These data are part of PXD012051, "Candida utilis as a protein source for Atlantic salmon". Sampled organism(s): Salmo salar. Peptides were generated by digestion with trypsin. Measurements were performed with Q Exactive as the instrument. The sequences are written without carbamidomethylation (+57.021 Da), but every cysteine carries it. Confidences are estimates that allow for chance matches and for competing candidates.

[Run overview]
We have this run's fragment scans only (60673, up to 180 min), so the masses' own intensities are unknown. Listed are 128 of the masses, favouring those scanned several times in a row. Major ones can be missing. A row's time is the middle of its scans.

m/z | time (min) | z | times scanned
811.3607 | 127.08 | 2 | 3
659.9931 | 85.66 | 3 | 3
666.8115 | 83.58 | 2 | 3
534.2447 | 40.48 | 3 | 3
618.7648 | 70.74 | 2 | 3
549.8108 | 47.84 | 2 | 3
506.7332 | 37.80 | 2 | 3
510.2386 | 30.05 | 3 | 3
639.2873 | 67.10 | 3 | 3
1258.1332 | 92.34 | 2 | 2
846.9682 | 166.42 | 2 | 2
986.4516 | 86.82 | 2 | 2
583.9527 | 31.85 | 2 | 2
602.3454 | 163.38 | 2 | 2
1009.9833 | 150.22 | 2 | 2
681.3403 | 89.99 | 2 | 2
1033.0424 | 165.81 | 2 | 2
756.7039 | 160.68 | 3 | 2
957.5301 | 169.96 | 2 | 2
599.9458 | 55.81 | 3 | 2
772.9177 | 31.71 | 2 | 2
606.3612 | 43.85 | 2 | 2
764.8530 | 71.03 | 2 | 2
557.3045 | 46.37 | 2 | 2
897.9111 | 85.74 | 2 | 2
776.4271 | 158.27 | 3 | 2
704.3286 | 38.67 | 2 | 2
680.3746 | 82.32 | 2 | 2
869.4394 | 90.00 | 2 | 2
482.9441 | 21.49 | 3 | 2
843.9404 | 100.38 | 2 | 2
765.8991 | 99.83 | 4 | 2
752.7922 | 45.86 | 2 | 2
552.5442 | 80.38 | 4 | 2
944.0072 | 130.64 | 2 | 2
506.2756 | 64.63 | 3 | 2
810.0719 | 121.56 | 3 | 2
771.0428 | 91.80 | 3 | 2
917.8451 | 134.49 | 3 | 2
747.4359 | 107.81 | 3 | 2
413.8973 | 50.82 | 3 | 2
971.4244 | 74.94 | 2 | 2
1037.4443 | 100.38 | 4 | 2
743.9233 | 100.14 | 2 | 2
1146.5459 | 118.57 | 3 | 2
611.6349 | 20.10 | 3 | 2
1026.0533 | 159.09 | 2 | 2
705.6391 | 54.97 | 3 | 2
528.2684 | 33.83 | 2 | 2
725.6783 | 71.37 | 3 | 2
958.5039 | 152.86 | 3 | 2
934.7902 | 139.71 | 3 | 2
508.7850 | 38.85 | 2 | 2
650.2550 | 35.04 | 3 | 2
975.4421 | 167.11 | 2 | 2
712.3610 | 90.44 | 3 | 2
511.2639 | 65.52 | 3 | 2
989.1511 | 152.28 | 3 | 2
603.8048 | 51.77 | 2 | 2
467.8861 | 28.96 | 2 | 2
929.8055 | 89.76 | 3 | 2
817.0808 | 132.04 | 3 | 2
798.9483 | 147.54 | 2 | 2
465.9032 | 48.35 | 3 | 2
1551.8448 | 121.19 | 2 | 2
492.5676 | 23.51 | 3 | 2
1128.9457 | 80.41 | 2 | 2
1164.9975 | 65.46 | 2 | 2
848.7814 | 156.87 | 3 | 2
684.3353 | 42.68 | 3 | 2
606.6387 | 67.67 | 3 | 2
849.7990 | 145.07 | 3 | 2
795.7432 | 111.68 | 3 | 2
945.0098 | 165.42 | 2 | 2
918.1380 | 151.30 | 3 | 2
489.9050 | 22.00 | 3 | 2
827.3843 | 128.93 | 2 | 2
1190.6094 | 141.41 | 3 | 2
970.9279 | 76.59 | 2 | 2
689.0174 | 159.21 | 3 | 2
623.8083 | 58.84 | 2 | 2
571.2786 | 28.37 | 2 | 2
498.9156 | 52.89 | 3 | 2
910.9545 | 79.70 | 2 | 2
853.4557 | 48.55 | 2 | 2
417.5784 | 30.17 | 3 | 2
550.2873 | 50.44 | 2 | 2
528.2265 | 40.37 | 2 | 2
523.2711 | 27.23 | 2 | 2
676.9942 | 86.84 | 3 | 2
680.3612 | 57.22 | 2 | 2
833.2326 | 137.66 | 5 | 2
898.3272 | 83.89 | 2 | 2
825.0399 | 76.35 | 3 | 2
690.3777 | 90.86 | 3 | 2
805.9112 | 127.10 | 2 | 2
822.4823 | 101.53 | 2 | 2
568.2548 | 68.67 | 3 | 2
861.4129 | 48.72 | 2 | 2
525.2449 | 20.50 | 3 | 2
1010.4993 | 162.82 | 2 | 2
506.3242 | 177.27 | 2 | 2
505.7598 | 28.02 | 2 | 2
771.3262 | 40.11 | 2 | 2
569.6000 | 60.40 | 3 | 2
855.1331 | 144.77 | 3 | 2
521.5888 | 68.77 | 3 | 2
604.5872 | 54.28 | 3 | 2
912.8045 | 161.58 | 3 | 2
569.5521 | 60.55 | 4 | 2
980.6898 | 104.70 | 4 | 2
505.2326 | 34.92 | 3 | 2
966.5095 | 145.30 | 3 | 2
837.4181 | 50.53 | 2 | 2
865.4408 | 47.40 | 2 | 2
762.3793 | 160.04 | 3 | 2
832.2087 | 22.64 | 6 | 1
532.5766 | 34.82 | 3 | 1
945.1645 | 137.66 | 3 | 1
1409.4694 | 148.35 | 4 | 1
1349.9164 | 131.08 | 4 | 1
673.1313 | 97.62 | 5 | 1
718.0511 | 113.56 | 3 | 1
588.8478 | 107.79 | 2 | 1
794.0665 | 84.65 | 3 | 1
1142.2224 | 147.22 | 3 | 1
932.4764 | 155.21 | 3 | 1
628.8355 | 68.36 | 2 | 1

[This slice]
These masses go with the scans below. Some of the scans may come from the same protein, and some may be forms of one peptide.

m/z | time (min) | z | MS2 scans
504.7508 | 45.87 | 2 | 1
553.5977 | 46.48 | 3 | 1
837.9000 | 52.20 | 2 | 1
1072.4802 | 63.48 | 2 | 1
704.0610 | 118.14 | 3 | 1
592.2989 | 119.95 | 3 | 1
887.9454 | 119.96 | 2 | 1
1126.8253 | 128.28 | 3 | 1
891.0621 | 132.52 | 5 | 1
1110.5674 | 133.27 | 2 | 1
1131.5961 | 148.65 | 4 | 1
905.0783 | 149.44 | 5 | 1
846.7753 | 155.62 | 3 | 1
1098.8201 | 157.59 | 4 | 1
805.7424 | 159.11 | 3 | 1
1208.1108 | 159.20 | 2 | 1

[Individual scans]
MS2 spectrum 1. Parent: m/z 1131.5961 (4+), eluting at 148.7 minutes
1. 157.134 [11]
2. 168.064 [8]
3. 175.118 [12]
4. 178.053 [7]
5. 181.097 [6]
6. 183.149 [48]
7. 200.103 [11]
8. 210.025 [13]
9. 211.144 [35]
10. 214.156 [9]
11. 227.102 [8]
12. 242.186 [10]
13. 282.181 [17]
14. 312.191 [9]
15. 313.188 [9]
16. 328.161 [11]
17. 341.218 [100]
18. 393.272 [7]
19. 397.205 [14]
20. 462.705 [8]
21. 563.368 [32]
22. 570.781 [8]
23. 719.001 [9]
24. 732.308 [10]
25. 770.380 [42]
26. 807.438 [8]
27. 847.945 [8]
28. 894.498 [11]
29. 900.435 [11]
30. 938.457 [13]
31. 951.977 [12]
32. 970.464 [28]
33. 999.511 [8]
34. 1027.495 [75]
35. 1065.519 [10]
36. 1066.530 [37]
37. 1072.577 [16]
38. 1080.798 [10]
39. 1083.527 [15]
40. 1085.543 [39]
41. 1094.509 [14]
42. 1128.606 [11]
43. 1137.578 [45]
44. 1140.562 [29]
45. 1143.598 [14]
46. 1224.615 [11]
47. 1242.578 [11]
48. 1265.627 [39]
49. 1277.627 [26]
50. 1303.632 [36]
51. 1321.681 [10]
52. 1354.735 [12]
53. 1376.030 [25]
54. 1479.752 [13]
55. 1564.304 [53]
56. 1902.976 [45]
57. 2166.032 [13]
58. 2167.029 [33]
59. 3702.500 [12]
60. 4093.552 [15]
ID: LAPLADNMQAQLKPLAEN[+0.9840]MQAQLKPLVDNVQAQMEDLFRK at M+2
Estimated confidence: very low
Alternatives: LAPLADNMQAQLKPLAENMQAQLKPLVDNVQAQMEDLFRK at M+3 (very low); LAPLADNMQAQLKPLAENMQ[+0.9840]AQLKPLVDNVQAQMEDLFRK at M+2 (very low); LAPLADNMQAQLKPLAENMQAQ[+0.9840]LKPLVDNVQAQMEDLFRK at M+2 (very low)
Protein: Type-4 ice-structuring protein (AFP4, B5X6Y1), if the peptide is right
Interpreted peaks (best match): y4 563.368, y6 +ED 807.438, y8 +QM 1066.530, y9 +A 1137.578, y10 +Q 1265.627, y16 1902.976, y16^2 951.977, y18^2 +LK 1072.577, y27^2 1564.304, b3 +LAP 282.181, a2 157.134, int(AQL) 313.188, int(QAQ) 328.161, int(PLAD) 397.205

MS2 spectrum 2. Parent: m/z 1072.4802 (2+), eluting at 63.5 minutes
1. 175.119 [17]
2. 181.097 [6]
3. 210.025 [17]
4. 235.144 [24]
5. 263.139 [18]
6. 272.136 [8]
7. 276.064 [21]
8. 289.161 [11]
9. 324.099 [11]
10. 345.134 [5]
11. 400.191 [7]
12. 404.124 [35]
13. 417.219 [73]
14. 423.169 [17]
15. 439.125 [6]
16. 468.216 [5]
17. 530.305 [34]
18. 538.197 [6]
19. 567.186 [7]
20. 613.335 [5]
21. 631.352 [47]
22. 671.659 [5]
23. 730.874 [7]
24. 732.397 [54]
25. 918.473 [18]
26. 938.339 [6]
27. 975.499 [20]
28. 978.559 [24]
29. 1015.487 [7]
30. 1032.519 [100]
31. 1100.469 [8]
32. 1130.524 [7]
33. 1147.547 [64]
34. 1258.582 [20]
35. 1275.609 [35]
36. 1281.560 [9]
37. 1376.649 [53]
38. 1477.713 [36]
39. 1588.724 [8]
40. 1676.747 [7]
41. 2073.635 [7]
ID: none found

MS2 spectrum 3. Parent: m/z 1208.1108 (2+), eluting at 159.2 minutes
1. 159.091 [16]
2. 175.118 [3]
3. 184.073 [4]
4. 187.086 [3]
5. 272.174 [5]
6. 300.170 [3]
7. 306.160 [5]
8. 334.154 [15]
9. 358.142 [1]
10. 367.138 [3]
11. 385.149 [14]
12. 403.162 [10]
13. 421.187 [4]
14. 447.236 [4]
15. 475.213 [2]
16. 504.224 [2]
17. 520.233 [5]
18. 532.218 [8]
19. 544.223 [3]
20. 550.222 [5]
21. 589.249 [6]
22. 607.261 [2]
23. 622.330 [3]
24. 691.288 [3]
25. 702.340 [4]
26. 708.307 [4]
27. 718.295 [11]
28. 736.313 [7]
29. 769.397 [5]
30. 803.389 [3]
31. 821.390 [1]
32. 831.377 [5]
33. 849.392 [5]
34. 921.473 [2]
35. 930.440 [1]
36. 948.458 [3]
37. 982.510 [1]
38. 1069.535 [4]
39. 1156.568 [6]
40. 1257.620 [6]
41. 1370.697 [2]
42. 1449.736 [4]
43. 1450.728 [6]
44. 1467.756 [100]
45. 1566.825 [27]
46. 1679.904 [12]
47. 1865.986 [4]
ID: ESWFWIVPLTSSNVFSNFVR
Estimated confidence: high
Alternatives: nothing close
Protein: Olfactomedin-4 (LOC106573648, A0A1S3MMF4)
Interpreted peaks: y1 +R 175.118, y5 622.330, y6 +F 769.397, y8 +NV 982.510, y9 +S 1069.535, y10 +S 1156.568, y11 +T 1257.620, y12 +L 1370.697, y13 +P 1467.756, y14 +V 1566.825, y15 +I 1679.904, y16 +W 1865.986, b3 +ESW 403.162, b4 +F 550.222, b5 +W 736.313, b6 +I 849.392, b7 +V 948.458, y13-H2O 1449.736, y13-NH3 1450.728, b3-H2O 385.149, b4-H2O 532.218, b5-H2O 718.295, b6-H2O 831.377, b7-H2O 930.440, a6 821.390, int(WI-CO) 272.174, int(WI) 300.170, int(WF-CO) 306.160, int(WF) 334.154, int(SWF) 421.187, int(FWI) 447.236, int(WFW) 520.233, int(SWFW) 607.261, immonium W 159.091

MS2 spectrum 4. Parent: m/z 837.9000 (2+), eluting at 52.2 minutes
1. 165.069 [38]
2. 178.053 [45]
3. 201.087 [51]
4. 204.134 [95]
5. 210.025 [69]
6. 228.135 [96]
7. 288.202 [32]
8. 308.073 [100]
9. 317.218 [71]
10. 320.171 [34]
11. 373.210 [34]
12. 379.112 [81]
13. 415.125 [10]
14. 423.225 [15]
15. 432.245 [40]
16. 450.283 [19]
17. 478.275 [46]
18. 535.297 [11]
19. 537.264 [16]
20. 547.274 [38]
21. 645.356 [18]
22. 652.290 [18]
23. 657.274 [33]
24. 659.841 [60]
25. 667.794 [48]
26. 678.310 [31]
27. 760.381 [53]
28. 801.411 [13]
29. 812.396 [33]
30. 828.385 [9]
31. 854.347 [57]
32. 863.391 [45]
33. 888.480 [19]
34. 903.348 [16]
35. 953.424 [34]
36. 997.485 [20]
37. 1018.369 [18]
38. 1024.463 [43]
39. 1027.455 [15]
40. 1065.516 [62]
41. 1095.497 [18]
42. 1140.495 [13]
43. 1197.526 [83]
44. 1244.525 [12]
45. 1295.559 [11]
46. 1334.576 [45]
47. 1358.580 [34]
ID: GAVLHGNYGQMDDLGK
Estimated confidence: high
Alternatives: nothing close
Protein: Transferrin receptor protein 1 (tfr1a, A0A1S3QWQ7)
Interpreted peaks: y2 +GK 204.134, y3 +L 317.218, y4 +D 432.245, y5 +D 547.274, y6 +M 678.310, y8 +GQ 863.391, y10 +NY 1140.495, y11 +G 1197.526, y12 +H 1334.576, y12^2 667.794, b3 +GAV 228.135, b5 +LH 478.275, b6 +G 535.297, b8 +NY 812.396, b10 +GQ 997.485, b13 +MDD 1358.580, a5 450.283
Probably mixed in: M[+15.9949]CAAEAAVSDDNFEK [z=2] - b2 308.073, b3 379.112, y3 423.225, y4 537.264, y5 652.290, y7 854.347, y8 953.424, y9 1024.463, y10 1095.497

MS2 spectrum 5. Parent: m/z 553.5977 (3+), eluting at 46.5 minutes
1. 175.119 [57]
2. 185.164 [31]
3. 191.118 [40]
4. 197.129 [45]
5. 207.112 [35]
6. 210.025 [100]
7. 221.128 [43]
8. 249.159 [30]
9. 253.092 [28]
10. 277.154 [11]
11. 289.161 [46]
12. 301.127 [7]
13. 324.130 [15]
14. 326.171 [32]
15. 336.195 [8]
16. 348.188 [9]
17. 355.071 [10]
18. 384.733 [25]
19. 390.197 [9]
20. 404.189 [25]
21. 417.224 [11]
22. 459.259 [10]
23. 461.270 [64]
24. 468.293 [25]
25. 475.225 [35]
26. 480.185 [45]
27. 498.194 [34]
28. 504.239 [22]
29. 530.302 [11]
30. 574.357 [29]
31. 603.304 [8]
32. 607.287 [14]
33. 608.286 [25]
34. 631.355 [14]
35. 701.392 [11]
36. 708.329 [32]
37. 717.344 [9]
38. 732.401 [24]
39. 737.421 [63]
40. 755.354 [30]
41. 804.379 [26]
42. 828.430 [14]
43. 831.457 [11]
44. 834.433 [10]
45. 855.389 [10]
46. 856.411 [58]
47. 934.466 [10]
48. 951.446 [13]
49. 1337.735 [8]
ID: DHASSPLFSNVNENK
Estimated confidence: high
Alternatives: nothing close
Protein: Uridylate-specific endoribonuclease (endouc, A0A1S3KQ48)
Interpreted peaks: y3 +ENK 390.197, y4 +N 504.239, y5 +V 603.304, y6 +N 717.344, y7 +S 804.379, y8 +F 951.446, b2 +DH 253.092, b3 +A 324.130, b5 +SS 498.194, b7 +PL 708.329, b8 +F 855.389, b5-H2O 480.185

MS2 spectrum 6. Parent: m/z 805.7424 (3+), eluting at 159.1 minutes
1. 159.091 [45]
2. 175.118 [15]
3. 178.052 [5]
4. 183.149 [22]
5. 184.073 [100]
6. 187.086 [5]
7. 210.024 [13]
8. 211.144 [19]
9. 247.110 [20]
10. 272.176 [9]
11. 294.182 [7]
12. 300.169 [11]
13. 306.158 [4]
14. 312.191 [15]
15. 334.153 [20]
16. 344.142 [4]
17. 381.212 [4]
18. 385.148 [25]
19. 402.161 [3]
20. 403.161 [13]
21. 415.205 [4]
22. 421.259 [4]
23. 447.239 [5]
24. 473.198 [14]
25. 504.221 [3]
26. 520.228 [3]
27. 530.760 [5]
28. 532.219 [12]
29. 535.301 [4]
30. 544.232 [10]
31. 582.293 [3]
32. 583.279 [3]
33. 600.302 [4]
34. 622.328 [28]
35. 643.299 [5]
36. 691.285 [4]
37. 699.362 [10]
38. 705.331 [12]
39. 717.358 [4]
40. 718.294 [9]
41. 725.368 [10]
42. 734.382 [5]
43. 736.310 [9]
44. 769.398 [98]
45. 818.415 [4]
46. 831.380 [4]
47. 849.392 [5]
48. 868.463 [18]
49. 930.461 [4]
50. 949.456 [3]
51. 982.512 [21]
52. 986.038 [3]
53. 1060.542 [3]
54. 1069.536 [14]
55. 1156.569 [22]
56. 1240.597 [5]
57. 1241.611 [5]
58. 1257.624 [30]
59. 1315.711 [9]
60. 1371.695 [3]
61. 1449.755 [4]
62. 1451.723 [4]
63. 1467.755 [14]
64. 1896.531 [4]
The same neutral mass as scan 3, at another charge and at about the same time. Shared peaks include scan 3's y1, y5, y6, y8, y9, y10, y11 and y13.
ID: ESWFWIVPLTSSNVFSNFVR
Estimated confidence: high
Alternatives: nothing close
Protein: Olfactomedin-4 (LOC106573648, A0A1S3MMF4)
Interpreted peaks: y1 +R 175.118, y3 +FV 421.259, y4 +N 535.301, y5 +S 622.328, y6 +F 769.398, y7 +V 868.463, y8 +N 982.512, y9 +S 1069.536, y10 +S 1156.569, y11 +T 1257.624, y13 +PL 1467.755, y13^2 734.382, b3 +ESW 403.161, b5 +FW 736.310, b6 +I 849.392, y11-NH3 1240.597, y13-H2O 1449.755, y13-H2O^2 725.368, b3-H2O 385.148, b4-H2O 532.219, b5-H2O 718.294, b6-H2O 831.380, b7-H2O 930.461, b10-H2O 1241.611, int(PL-CO) 183.149, int(PL) 211.144, int(WI-CO) 272.176, int(PLT-H2O) 294.182, int(WI) 300.169, int(WF-CO) 306.158, int(PLT) 312.191, int(WF) 334.153, int(FWI) 447.239, int(PLTSSN) 600.302, immonium W 159.091

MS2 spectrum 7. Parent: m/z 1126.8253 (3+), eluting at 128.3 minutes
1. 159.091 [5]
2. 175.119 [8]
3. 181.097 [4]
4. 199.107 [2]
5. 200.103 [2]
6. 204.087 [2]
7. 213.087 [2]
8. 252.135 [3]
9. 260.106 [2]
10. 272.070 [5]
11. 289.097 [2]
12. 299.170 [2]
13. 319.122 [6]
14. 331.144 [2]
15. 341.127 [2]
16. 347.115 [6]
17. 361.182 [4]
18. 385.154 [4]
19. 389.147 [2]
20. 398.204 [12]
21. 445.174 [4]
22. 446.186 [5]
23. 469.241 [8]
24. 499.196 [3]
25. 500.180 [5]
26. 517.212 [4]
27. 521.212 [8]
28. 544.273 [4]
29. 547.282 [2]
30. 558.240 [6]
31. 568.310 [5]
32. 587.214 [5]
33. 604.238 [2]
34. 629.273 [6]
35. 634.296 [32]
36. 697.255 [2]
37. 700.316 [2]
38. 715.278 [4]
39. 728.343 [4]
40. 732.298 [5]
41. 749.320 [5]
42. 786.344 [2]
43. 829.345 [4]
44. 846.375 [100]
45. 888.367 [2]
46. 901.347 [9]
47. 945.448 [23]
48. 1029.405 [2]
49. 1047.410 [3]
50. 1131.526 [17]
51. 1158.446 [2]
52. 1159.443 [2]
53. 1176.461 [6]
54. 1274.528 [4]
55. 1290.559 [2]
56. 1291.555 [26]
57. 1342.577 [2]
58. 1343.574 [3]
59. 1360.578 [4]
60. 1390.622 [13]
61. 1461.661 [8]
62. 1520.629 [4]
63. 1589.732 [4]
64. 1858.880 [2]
ID: QCLDSQWEELACPTAQAVCWVPDICGER
Estimated confidence: medium
Alternatives: nothing close
Interpreted peaks: y1 +R 175.119, y3 +GE 361.182, y3^2 181.097, y4 +C 521.212, y5 +I 634.296, y6 +D 749.320, y7 +P 846.375, y8 +V 945.448, y9 +W 1131.526, y10 +C 1291.555, y11 +V 1390.622, y12 +A 1461.661, y13 +Q 1589.732, y16 +PTA 1858.880, b2 +QC 289.097, b4 +LD 517.212, b5 +S 604.238, b6 +Q 732.298, b8 +WE 1047.410, b9 +E 1176.461, b11 +LA 1360.578, b12 +C 1520.629, y7-NH3 829.345, y10-NH3 1274.528, b2-NH3 272.070, b3-NH3 385.154, b4-H2O 499.196, b4-NH3 500.180, b5-NH3 587.214, b6-NH3 715.278, b7-NH3 901.347, b8-H2O 1029.405, b9-H2O 1158.446, b9-NH3 1159.443, b11-H2O 1342.577, b11-NH3 1343.574, int(PT) 199.107, int(AQ) 200.103, int(PD) 213.087, int(VC) 260.106, int(QAV) 299.170, int(CW-CO) 319.122, int(AVC) 331.144, int(CW) 347.115, int(CLD) 389.147, int(PTAQ) 398.204, int(WEE) 445.174, int(VCW) 446.186, int(PTAQA) 469.241, int(PTAQAV) 568.310, immonium W 159.091

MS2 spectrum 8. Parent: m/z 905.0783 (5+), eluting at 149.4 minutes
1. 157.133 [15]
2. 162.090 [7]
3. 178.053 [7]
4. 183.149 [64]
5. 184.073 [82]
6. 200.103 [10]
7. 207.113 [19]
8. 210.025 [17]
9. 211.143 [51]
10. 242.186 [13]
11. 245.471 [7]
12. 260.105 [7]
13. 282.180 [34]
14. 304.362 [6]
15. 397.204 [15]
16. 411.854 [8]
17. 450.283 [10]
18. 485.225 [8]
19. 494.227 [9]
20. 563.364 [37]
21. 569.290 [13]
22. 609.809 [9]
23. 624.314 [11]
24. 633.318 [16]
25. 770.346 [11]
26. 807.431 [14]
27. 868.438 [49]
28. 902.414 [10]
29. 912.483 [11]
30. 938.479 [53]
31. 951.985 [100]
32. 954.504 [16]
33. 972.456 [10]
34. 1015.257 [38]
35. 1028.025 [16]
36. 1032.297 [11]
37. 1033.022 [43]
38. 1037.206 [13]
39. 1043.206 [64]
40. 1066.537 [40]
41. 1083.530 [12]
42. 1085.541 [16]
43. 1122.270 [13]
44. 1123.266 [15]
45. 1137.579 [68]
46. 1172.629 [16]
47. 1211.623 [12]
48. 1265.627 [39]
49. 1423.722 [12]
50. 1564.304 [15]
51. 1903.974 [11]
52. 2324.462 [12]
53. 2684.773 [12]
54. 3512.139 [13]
ID: LAPLADNMQAQLKPLAENMQAQ[+0.9840]LKPLVDNVQAQMEDLFRK
Estimated confidence: low
Alternatives: LAPLADNMQAQLKPLAEN[+0.9840]MQAQLKPLVDNVQAQMEDLFRK (very low); LAPLADNMQAQLKPLAENMQAQLKPLVDNVQAQMEDLFRK at M+1 (very low); LAPLADNMQAQLKPLAENMQAQLKPLVDN[+0.9840]VQAQMEDLFRK (very low)
Protein: Type-4 ice-structuring protein (AFP4, B5X6Y1), if the peptide is right
Interpreted peaks (best match): y3 +FRK 450.283, y4 +L 563.364, y6 +ED 807.431, y7 +M 938.479, y8 +Q 1066.537, y9 +A 1137.579, y9^2 569.290, y10 +Q 1265.627, y10^2 633.318, y16^2 951.985, y20^2 1172.629, y22^3 +MQ 868.438, y24^2 +EN 1423.722, y27^2 +PLA 1564.304, y27^3 1043.206, b3 +LAP 282.180, y10-H2O^2 624.314, a2 157.133, int(PL-CO) 183.149, int(QA) 200.103, int(PL) 211.143, int(LK) 242.186, int(MQ) 260.105

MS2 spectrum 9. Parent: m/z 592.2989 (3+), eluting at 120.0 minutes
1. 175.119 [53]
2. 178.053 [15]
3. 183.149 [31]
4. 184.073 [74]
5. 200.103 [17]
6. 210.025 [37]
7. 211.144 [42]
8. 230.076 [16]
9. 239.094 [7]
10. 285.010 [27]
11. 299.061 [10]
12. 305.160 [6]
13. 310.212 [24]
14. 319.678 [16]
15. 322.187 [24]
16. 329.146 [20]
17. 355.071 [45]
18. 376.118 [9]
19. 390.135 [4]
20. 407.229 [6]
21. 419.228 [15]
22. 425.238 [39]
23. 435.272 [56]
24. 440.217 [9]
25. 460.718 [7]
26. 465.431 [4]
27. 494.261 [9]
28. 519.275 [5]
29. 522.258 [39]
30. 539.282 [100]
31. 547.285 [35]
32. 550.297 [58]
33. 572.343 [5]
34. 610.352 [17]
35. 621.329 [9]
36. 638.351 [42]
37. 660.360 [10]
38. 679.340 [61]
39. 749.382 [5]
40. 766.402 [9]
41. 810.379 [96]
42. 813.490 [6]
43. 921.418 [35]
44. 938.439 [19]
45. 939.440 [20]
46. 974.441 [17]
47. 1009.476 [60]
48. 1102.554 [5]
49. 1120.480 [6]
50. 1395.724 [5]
ID: PLVDNVQAQMEDLFR
Estimated confidence: high
Alternatives: nothing close
Protein: Type-4 ice-structuring protein (AFP4, B5X6Y1)
Interpreted peaks: y1 +R 175.119, y2 +F 322.187, y3 +L 435.272, y4 +D 550.297, y5 +E 679.340, y6 +M 810.379, y7 +Q 938.439, y8 +A 1009.476, b2 +PL 211.144, b3 +V 310.212, b4 +D 425.238, b5 +N 539.282, b6 +V 638.351, b7 +Q 766.402, y2-NH3 305.160, y7-NH3 921.418, y7-H2O^2 460.718, b4-H2O 407.229, b5-NH3 522.258, b6-NH3 621.329, b7-NH3 749.382, a2 183.149, a6 610.352, int(QA) 200.103, int(DN) 230.076, int(VDN) 329.146, int(MED) 376.118, y7 iso1 939.440

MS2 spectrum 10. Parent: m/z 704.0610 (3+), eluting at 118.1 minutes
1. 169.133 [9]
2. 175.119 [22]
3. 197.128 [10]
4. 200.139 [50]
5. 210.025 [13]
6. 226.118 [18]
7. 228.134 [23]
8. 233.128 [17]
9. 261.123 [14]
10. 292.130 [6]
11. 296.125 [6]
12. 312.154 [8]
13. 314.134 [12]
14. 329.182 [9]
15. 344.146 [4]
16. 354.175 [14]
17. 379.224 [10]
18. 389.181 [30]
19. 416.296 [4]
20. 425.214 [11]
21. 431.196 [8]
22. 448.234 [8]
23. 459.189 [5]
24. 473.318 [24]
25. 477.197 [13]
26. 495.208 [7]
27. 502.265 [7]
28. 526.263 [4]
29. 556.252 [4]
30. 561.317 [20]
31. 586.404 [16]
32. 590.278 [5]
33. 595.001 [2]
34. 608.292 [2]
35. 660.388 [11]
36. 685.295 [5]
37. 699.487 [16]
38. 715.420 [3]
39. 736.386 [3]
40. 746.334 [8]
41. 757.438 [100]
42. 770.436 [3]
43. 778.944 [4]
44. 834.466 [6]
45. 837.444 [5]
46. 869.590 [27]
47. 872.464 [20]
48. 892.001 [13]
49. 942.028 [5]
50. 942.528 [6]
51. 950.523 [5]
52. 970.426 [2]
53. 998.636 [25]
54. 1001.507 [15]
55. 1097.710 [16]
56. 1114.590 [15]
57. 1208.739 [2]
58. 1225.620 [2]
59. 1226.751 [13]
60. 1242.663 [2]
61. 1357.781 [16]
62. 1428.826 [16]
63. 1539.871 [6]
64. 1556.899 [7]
ID: NITPQQAMEVEGLLLGLKR
Estimated confidence: high
Alternatives: nothing close
Protein: Olfactomedin-4 (LOC106573648, A0A1S3MMF4)
Interpreted peaks: y1 +R 175.119, y3 +LK 416.296, y4 +G 473.318, y5 +L 586.404, y6 +L 699.487, y8 +GL 869.590, y9 +E 998.636, y10 +V 1097.710, y11 +E 1226.751, y12 +M 1357.781, y13 +A 1428.826, y14^2 +Q 778.944, y17^2 +TPQ 942.028, b2 +NI 228.134, b3 +T 329.182, y11-H2O 1208.739, y14-NH3 1539.871, y14-NH3^2 770.436, y15-NH3^2 834.466, b3-NH3 312.154, a2 200.139, int(PQ) 226.118, int(PQQ) 354.175, int(PQQA) 425.214, int(AMEV) 431.196, int(PQQAM) 556.252, int(PQQAME) 685.295, y17^2 iso1 942.528

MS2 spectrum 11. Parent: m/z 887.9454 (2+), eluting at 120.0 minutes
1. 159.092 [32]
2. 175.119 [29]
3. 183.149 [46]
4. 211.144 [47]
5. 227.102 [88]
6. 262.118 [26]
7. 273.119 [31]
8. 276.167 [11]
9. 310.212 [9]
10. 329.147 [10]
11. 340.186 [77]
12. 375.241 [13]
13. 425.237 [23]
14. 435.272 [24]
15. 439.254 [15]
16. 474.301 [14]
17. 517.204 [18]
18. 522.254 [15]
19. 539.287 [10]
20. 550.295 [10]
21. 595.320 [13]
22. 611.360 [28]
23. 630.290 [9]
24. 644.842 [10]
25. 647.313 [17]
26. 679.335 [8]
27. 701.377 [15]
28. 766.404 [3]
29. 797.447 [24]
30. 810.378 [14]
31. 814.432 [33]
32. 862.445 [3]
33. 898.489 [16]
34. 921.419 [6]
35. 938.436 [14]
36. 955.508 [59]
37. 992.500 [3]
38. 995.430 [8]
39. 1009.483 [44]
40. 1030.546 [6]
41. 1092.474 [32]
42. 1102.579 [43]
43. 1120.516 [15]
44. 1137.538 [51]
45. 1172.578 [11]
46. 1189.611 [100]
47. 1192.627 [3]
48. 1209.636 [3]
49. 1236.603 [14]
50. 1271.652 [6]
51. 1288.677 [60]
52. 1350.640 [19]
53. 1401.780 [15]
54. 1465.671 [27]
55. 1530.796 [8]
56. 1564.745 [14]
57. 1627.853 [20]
The same neutral mass as scan 9, in a different charge state and at about the same time. Recurring here: scan 9's b7, y1, y3, y4, y5, y6, y7 and y8.
ID: PLVDNVQAQMEDLFR
Estimated confidence: high
Alternatives: nothing close
Protein: Type-4 ice-structuring protein (AFP4, B5X6Y1)
Interpreted peaks: y1 +R 175.119, y3 +LF 435.272, y4 +D 550.295, y5 +E 679.335, y6 +M 810.378, y7 +Q 938.436, y8 +A 1009.483, y9 +Q 1137.538, y10 +V 1236.603, y11 +N 1350.640, y12 +D 1465.671, y13 +V 1564.745, b2 +PL 211.144, b3 +V 310.212, b4 +D 425.237, b5 +N 539.287, b7 +VQ 766.404, y7-NH3 921.419, y9-NH3 1120.516, b5-NH3 522.254, a2 183.149, int(VDN) 329.147

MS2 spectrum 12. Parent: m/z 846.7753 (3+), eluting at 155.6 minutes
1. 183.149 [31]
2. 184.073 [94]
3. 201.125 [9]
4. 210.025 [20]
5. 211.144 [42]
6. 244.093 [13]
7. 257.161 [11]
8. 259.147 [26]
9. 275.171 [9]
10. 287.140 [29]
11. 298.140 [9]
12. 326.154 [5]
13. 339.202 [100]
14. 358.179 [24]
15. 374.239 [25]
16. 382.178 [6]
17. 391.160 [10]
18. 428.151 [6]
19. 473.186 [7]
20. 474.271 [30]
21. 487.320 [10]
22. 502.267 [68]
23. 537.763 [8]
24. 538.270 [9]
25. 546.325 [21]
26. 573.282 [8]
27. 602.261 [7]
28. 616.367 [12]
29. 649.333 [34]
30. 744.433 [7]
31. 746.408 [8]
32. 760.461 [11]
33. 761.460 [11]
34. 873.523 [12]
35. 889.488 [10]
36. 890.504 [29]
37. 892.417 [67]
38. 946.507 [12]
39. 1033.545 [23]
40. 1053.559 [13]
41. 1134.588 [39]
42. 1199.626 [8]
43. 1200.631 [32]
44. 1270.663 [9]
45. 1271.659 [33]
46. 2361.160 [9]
ID: [+26.0157]-LAQYFQDLSAQLTSTTQELVQK
Estimated confidence: fairly high
Alternatives: nothing close
Protein: Type-4 ice-structuring protein (AFP4, B5X6Y1)
Interpreted peaks: y2 +QK 275.171, y3 +V 374.239, y4 +L 487.320, y5 +E 616.367, y6 +Q 744.433, y8 +TT 946.507, y9 +S 1033.545, y10 +T 1134.588, b2 +[+26.0157]-LA 211.144, b3 +Q 339.202, b4 +Y 502.267, b5 +F 649.333, b7 +QD 892.417, y2-H2O 257.161, a2 183.149, a4 474.271, int(LS) 201.125, int(QD) 244.093, int(FQD) 391.160

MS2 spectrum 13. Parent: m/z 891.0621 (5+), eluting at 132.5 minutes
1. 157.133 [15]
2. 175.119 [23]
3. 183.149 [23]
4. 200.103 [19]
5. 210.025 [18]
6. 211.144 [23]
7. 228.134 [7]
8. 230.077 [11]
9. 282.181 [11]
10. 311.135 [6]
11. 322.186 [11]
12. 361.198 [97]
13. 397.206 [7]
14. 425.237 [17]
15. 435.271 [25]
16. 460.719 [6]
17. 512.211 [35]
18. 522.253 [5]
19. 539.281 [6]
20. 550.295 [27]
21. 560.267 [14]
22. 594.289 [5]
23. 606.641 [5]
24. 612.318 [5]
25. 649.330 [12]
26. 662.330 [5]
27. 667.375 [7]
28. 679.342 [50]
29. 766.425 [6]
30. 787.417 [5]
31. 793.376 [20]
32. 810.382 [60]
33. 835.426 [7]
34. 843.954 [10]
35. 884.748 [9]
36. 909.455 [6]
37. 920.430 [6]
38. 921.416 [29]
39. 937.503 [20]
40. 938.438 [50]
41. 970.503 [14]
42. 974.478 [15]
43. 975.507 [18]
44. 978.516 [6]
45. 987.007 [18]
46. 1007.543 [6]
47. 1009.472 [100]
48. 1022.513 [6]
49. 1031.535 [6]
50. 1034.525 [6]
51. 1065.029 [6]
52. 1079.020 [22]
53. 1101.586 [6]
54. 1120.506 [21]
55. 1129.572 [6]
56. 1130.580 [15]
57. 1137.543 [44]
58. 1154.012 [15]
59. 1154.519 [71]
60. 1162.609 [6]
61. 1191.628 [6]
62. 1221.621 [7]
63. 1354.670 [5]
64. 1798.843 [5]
ID: [+43.0058]-LAPLADNM[+15.9949]QAQLKPLAENMQAQLKPLVDNVQAQMEDLFR
Estimated confidence: very low
Alternatives: nothing close
Protein: Type-4 ice-structuring protein (AFP4, B5X6Y1), if the peptide is right
Interpreted peaks: y1 +R 175.119, y2 +F 322.186, y3 +L 435.271, y4 +D 550.295, y5 +E 679.342, y6 +M 810.382, y7 +Q 938.438, y8 +A 1009.472, y9 +Q 1137.543, b2 +[+43.0058]-LA 228.134, b28^3 1034.525, y7-H2O 920.430, y7-NH3 921.416, y7-H2O^2 460.719, y9-NH3 1120.506, y9-H2O^2 560.267, int(PL-CO) 183.149, int(QA) 200.103, int(PL) 211.144, int(DN) 230.077, int(APL) 282.181, int(PLAD) 397.206, int(PLVD) 425.237, int(PLVDN) 539.281

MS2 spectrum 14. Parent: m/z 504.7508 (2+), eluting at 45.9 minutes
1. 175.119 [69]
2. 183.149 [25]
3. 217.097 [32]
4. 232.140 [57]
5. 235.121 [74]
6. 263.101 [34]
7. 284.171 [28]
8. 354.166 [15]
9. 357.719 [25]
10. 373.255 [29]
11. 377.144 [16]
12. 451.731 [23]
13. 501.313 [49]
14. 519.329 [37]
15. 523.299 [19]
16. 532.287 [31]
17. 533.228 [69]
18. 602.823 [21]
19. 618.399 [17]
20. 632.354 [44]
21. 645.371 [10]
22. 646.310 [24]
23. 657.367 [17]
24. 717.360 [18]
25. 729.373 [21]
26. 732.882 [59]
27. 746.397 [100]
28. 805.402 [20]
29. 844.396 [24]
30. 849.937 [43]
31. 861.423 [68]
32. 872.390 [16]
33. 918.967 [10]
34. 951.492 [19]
ID: FDNMQVVR
Estimated confidence: high
Alternatives: nothing close
Protein: Olfactomedin-4 (LOC106573648, A0A1S3MMF4)
Interpreted peaks: y1 +R 175.119, y3 +VV 373.255, y4 +Q 501.313, y5 +M 632.354, y6 +N 746.397, y7 +D 861.423, b2 +FD 263.101, b3 +N 377.144, y6-NH3 729.373, y7-NH3 844.396

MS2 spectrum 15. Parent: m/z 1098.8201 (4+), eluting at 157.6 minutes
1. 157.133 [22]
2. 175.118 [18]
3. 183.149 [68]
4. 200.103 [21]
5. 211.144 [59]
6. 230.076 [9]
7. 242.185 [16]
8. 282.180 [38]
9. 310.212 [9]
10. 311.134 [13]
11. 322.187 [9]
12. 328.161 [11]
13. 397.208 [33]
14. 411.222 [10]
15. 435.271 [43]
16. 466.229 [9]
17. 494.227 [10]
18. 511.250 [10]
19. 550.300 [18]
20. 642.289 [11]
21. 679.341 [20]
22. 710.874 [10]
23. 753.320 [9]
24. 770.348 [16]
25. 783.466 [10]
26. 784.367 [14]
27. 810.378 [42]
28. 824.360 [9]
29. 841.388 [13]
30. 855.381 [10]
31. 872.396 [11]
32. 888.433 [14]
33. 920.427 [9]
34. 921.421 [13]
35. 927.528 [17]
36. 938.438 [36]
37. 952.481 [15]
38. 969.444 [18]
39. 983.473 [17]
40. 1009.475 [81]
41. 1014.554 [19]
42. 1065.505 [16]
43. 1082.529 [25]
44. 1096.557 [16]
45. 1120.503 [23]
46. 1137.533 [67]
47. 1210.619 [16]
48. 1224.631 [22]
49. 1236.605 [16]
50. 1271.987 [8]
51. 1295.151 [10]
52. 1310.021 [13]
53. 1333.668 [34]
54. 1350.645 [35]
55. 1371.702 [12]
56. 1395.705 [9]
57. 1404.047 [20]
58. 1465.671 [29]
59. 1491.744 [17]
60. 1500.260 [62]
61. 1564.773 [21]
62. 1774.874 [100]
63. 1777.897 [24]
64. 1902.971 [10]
Against scan 11, this peptide measures about 2617.38 Da heavier. The peaks in common include that scan's y5, y6, y7, y8, y9, y10, y11 and y12.
ID: LAPLADNMQAQLKPLAENMQAQLKPLVDNVQAQMEDLFR
Estimated confidence: fairly high
Alternatives: nothing close
Protein: Type-4 ice-structuring protein (AFP4, B5X6Y1)
Interpreted peaks: y1 +R 175.118, y2 +F 322.187, y3 +L 435.271, y4 +D 550.300, y5 +E 679.341, y6 +M 810.378, y7 +Q 938.438, y8 +A 1009.475, y9 +Q 1137.533, y10 +V 1236.605, y11 +N 1350.645, y12 +D 1465.671, y15 +PLV 1774.874, y16 +K 1902.971, b3 +LAP 282.180, y7-H2O 920.427, y9-NH3 1120.503, a2 157.133, int(PL-CO) 183.149, int(QA) 200.103, int(PL) 211.144, int(DN) 230.076, int(LK) 242.185, int(PLV) 310.212, int(QAQ) 328.161, int(PLAD) 397.208, int(PLAE) 411.222, int(PLADN) 511.250, int(PLADNM) 642.289

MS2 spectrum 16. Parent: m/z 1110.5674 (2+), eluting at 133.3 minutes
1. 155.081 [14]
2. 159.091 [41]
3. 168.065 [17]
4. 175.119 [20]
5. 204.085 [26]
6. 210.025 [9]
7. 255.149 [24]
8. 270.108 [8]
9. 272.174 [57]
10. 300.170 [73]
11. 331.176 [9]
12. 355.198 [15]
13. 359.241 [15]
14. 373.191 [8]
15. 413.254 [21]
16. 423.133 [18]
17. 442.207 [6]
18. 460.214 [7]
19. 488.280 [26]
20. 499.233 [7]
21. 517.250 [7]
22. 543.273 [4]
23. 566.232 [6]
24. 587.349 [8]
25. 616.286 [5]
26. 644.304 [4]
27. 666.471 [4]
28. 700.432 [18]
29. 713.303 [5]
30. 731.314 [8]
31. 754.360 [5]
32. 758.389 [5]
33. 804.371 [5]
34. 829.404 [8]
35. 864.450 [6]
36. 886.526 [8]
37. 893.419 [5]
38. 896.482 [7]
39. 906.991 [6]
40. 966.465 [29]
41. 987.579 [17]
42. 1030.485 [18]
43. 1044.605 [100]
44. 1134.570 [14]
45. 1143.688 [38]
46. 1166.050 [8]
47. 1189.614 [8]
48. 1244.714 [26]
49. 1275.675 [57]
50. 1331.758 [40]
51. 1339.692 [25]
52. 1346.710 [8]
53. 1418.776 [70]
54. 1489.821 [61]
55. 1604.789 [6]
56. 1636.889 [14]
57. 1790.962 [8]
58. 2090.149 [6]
ID: DAWGPGFASSTVGTSVLVELAR
Estimated confidence: high
Alternatives: nothing close
Protein: Transferrin receptor protein 1 (tfr1a, A0A1S3QWQ7)
Interpreted peaks: y1 +R 175.119, y3 +LA 359.241, y4 +E 488.280, y5 +V 587.349, y6 +L 700.432, y8 +SV 886.526, y9 +T 987.579, y10 +G 1044.605, y11 +V 1143.688, y12 +T 1244.714, y13 +S 1331.758, y14 +S 1418.776, y15 +A 1489.821, y16 +F 1636.889, y18 +PG 1790.962, b7 731.314, b6-H2O 566.232, b7-H2O 713.303, int(GP) 155.081, immonium W 159.091

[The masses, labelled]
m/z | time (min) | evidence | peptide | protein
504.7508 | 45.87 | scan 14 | FDNMQVVR | Olfactomedin-4 (A0A1S3MMF4)
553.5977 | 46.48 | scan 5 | DHASSPLFSNVNENK | endouc
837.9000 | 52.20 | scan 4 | GAVLHGNYGQMDDLGK | tfr1a
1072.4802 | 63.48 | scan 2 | unassigned | -
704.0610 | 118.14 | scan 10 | NITPQQAMEVEGLLLGLKR | Olfactomedin-4 (A0A1S3MMF4)
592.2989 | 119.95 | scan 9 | PLVDNVQAQMEDLFR | AFP4
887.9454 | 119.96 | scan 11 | PLVDNVQAQMEDLFR | AFP4
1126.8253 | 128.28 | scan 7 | QCLDSQWEELACPTAQAVCWVPDICGER (uncertain) | -
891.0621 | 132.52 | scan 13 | [+43.0058]-LAPLADNM[+15.9949]QAQLKPLAENMQAQLKPLVDNVQAQMEDLFR (only a guess) | AFP4, if the peptide is right
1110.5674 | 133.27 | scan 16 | DAWGPGFASSTVGTSVLVELAR | tfr1a
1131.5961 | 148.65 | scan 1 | LAPLADNMQAQLKPLAEN[+0.9840]MQAQLKPLVDNVQAQMEDLFRK at M+2 (only a guess) | AFP4, if the peptide is right
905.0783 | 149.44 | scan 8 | LAPLADNMQAQLKPLAENMQAQ[+0.9840]LKPLVDNVQAQMEDLFRK (only a guess) | AFP4, if the peptide is right
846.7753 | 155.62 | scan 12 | [+26.0157]-LAQYFQDLSAQLTSTTQELVQK | AFP4
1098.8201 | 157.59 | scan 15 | LAPLADNMQAQLKPLAENMQAQLKPLVDNVQAQMEDLFR | AFP4
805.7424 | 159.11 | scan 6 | ESWFWIVPLTSSNVFSNFVR | Olfactomedin-4 (A0A1S3MMF4)
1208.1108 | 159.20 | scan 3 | ESWFWIVPLTSSNVFSNFVR | Olfactomedin-4 (A0A1S3MMF4)

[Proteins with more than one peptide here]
- Scans 3, 6, 10 and 14: 3 peptides of Olfactomedin-4 (LOC106573648, A0A1S3MMF4). These scans cover residues 55-73, 147-154 and 226-245 of its 461 residues.
- Scans 4 and 16: 2 peptides of Transferrin receptor protein 1 (tfr1a, A0A1S3QWQ7). These scans cover residues 229-244 and 408-429 of its 771 residues.
- Scans 9, 11, 12 and 15: 3 peptides of Type-4 ice-structuring protein (AFP4, B5X6Y1). These scans cover residues 29-50 and 71-109 of its 120 residues. Scans 1, 8 and 13 may belong here too.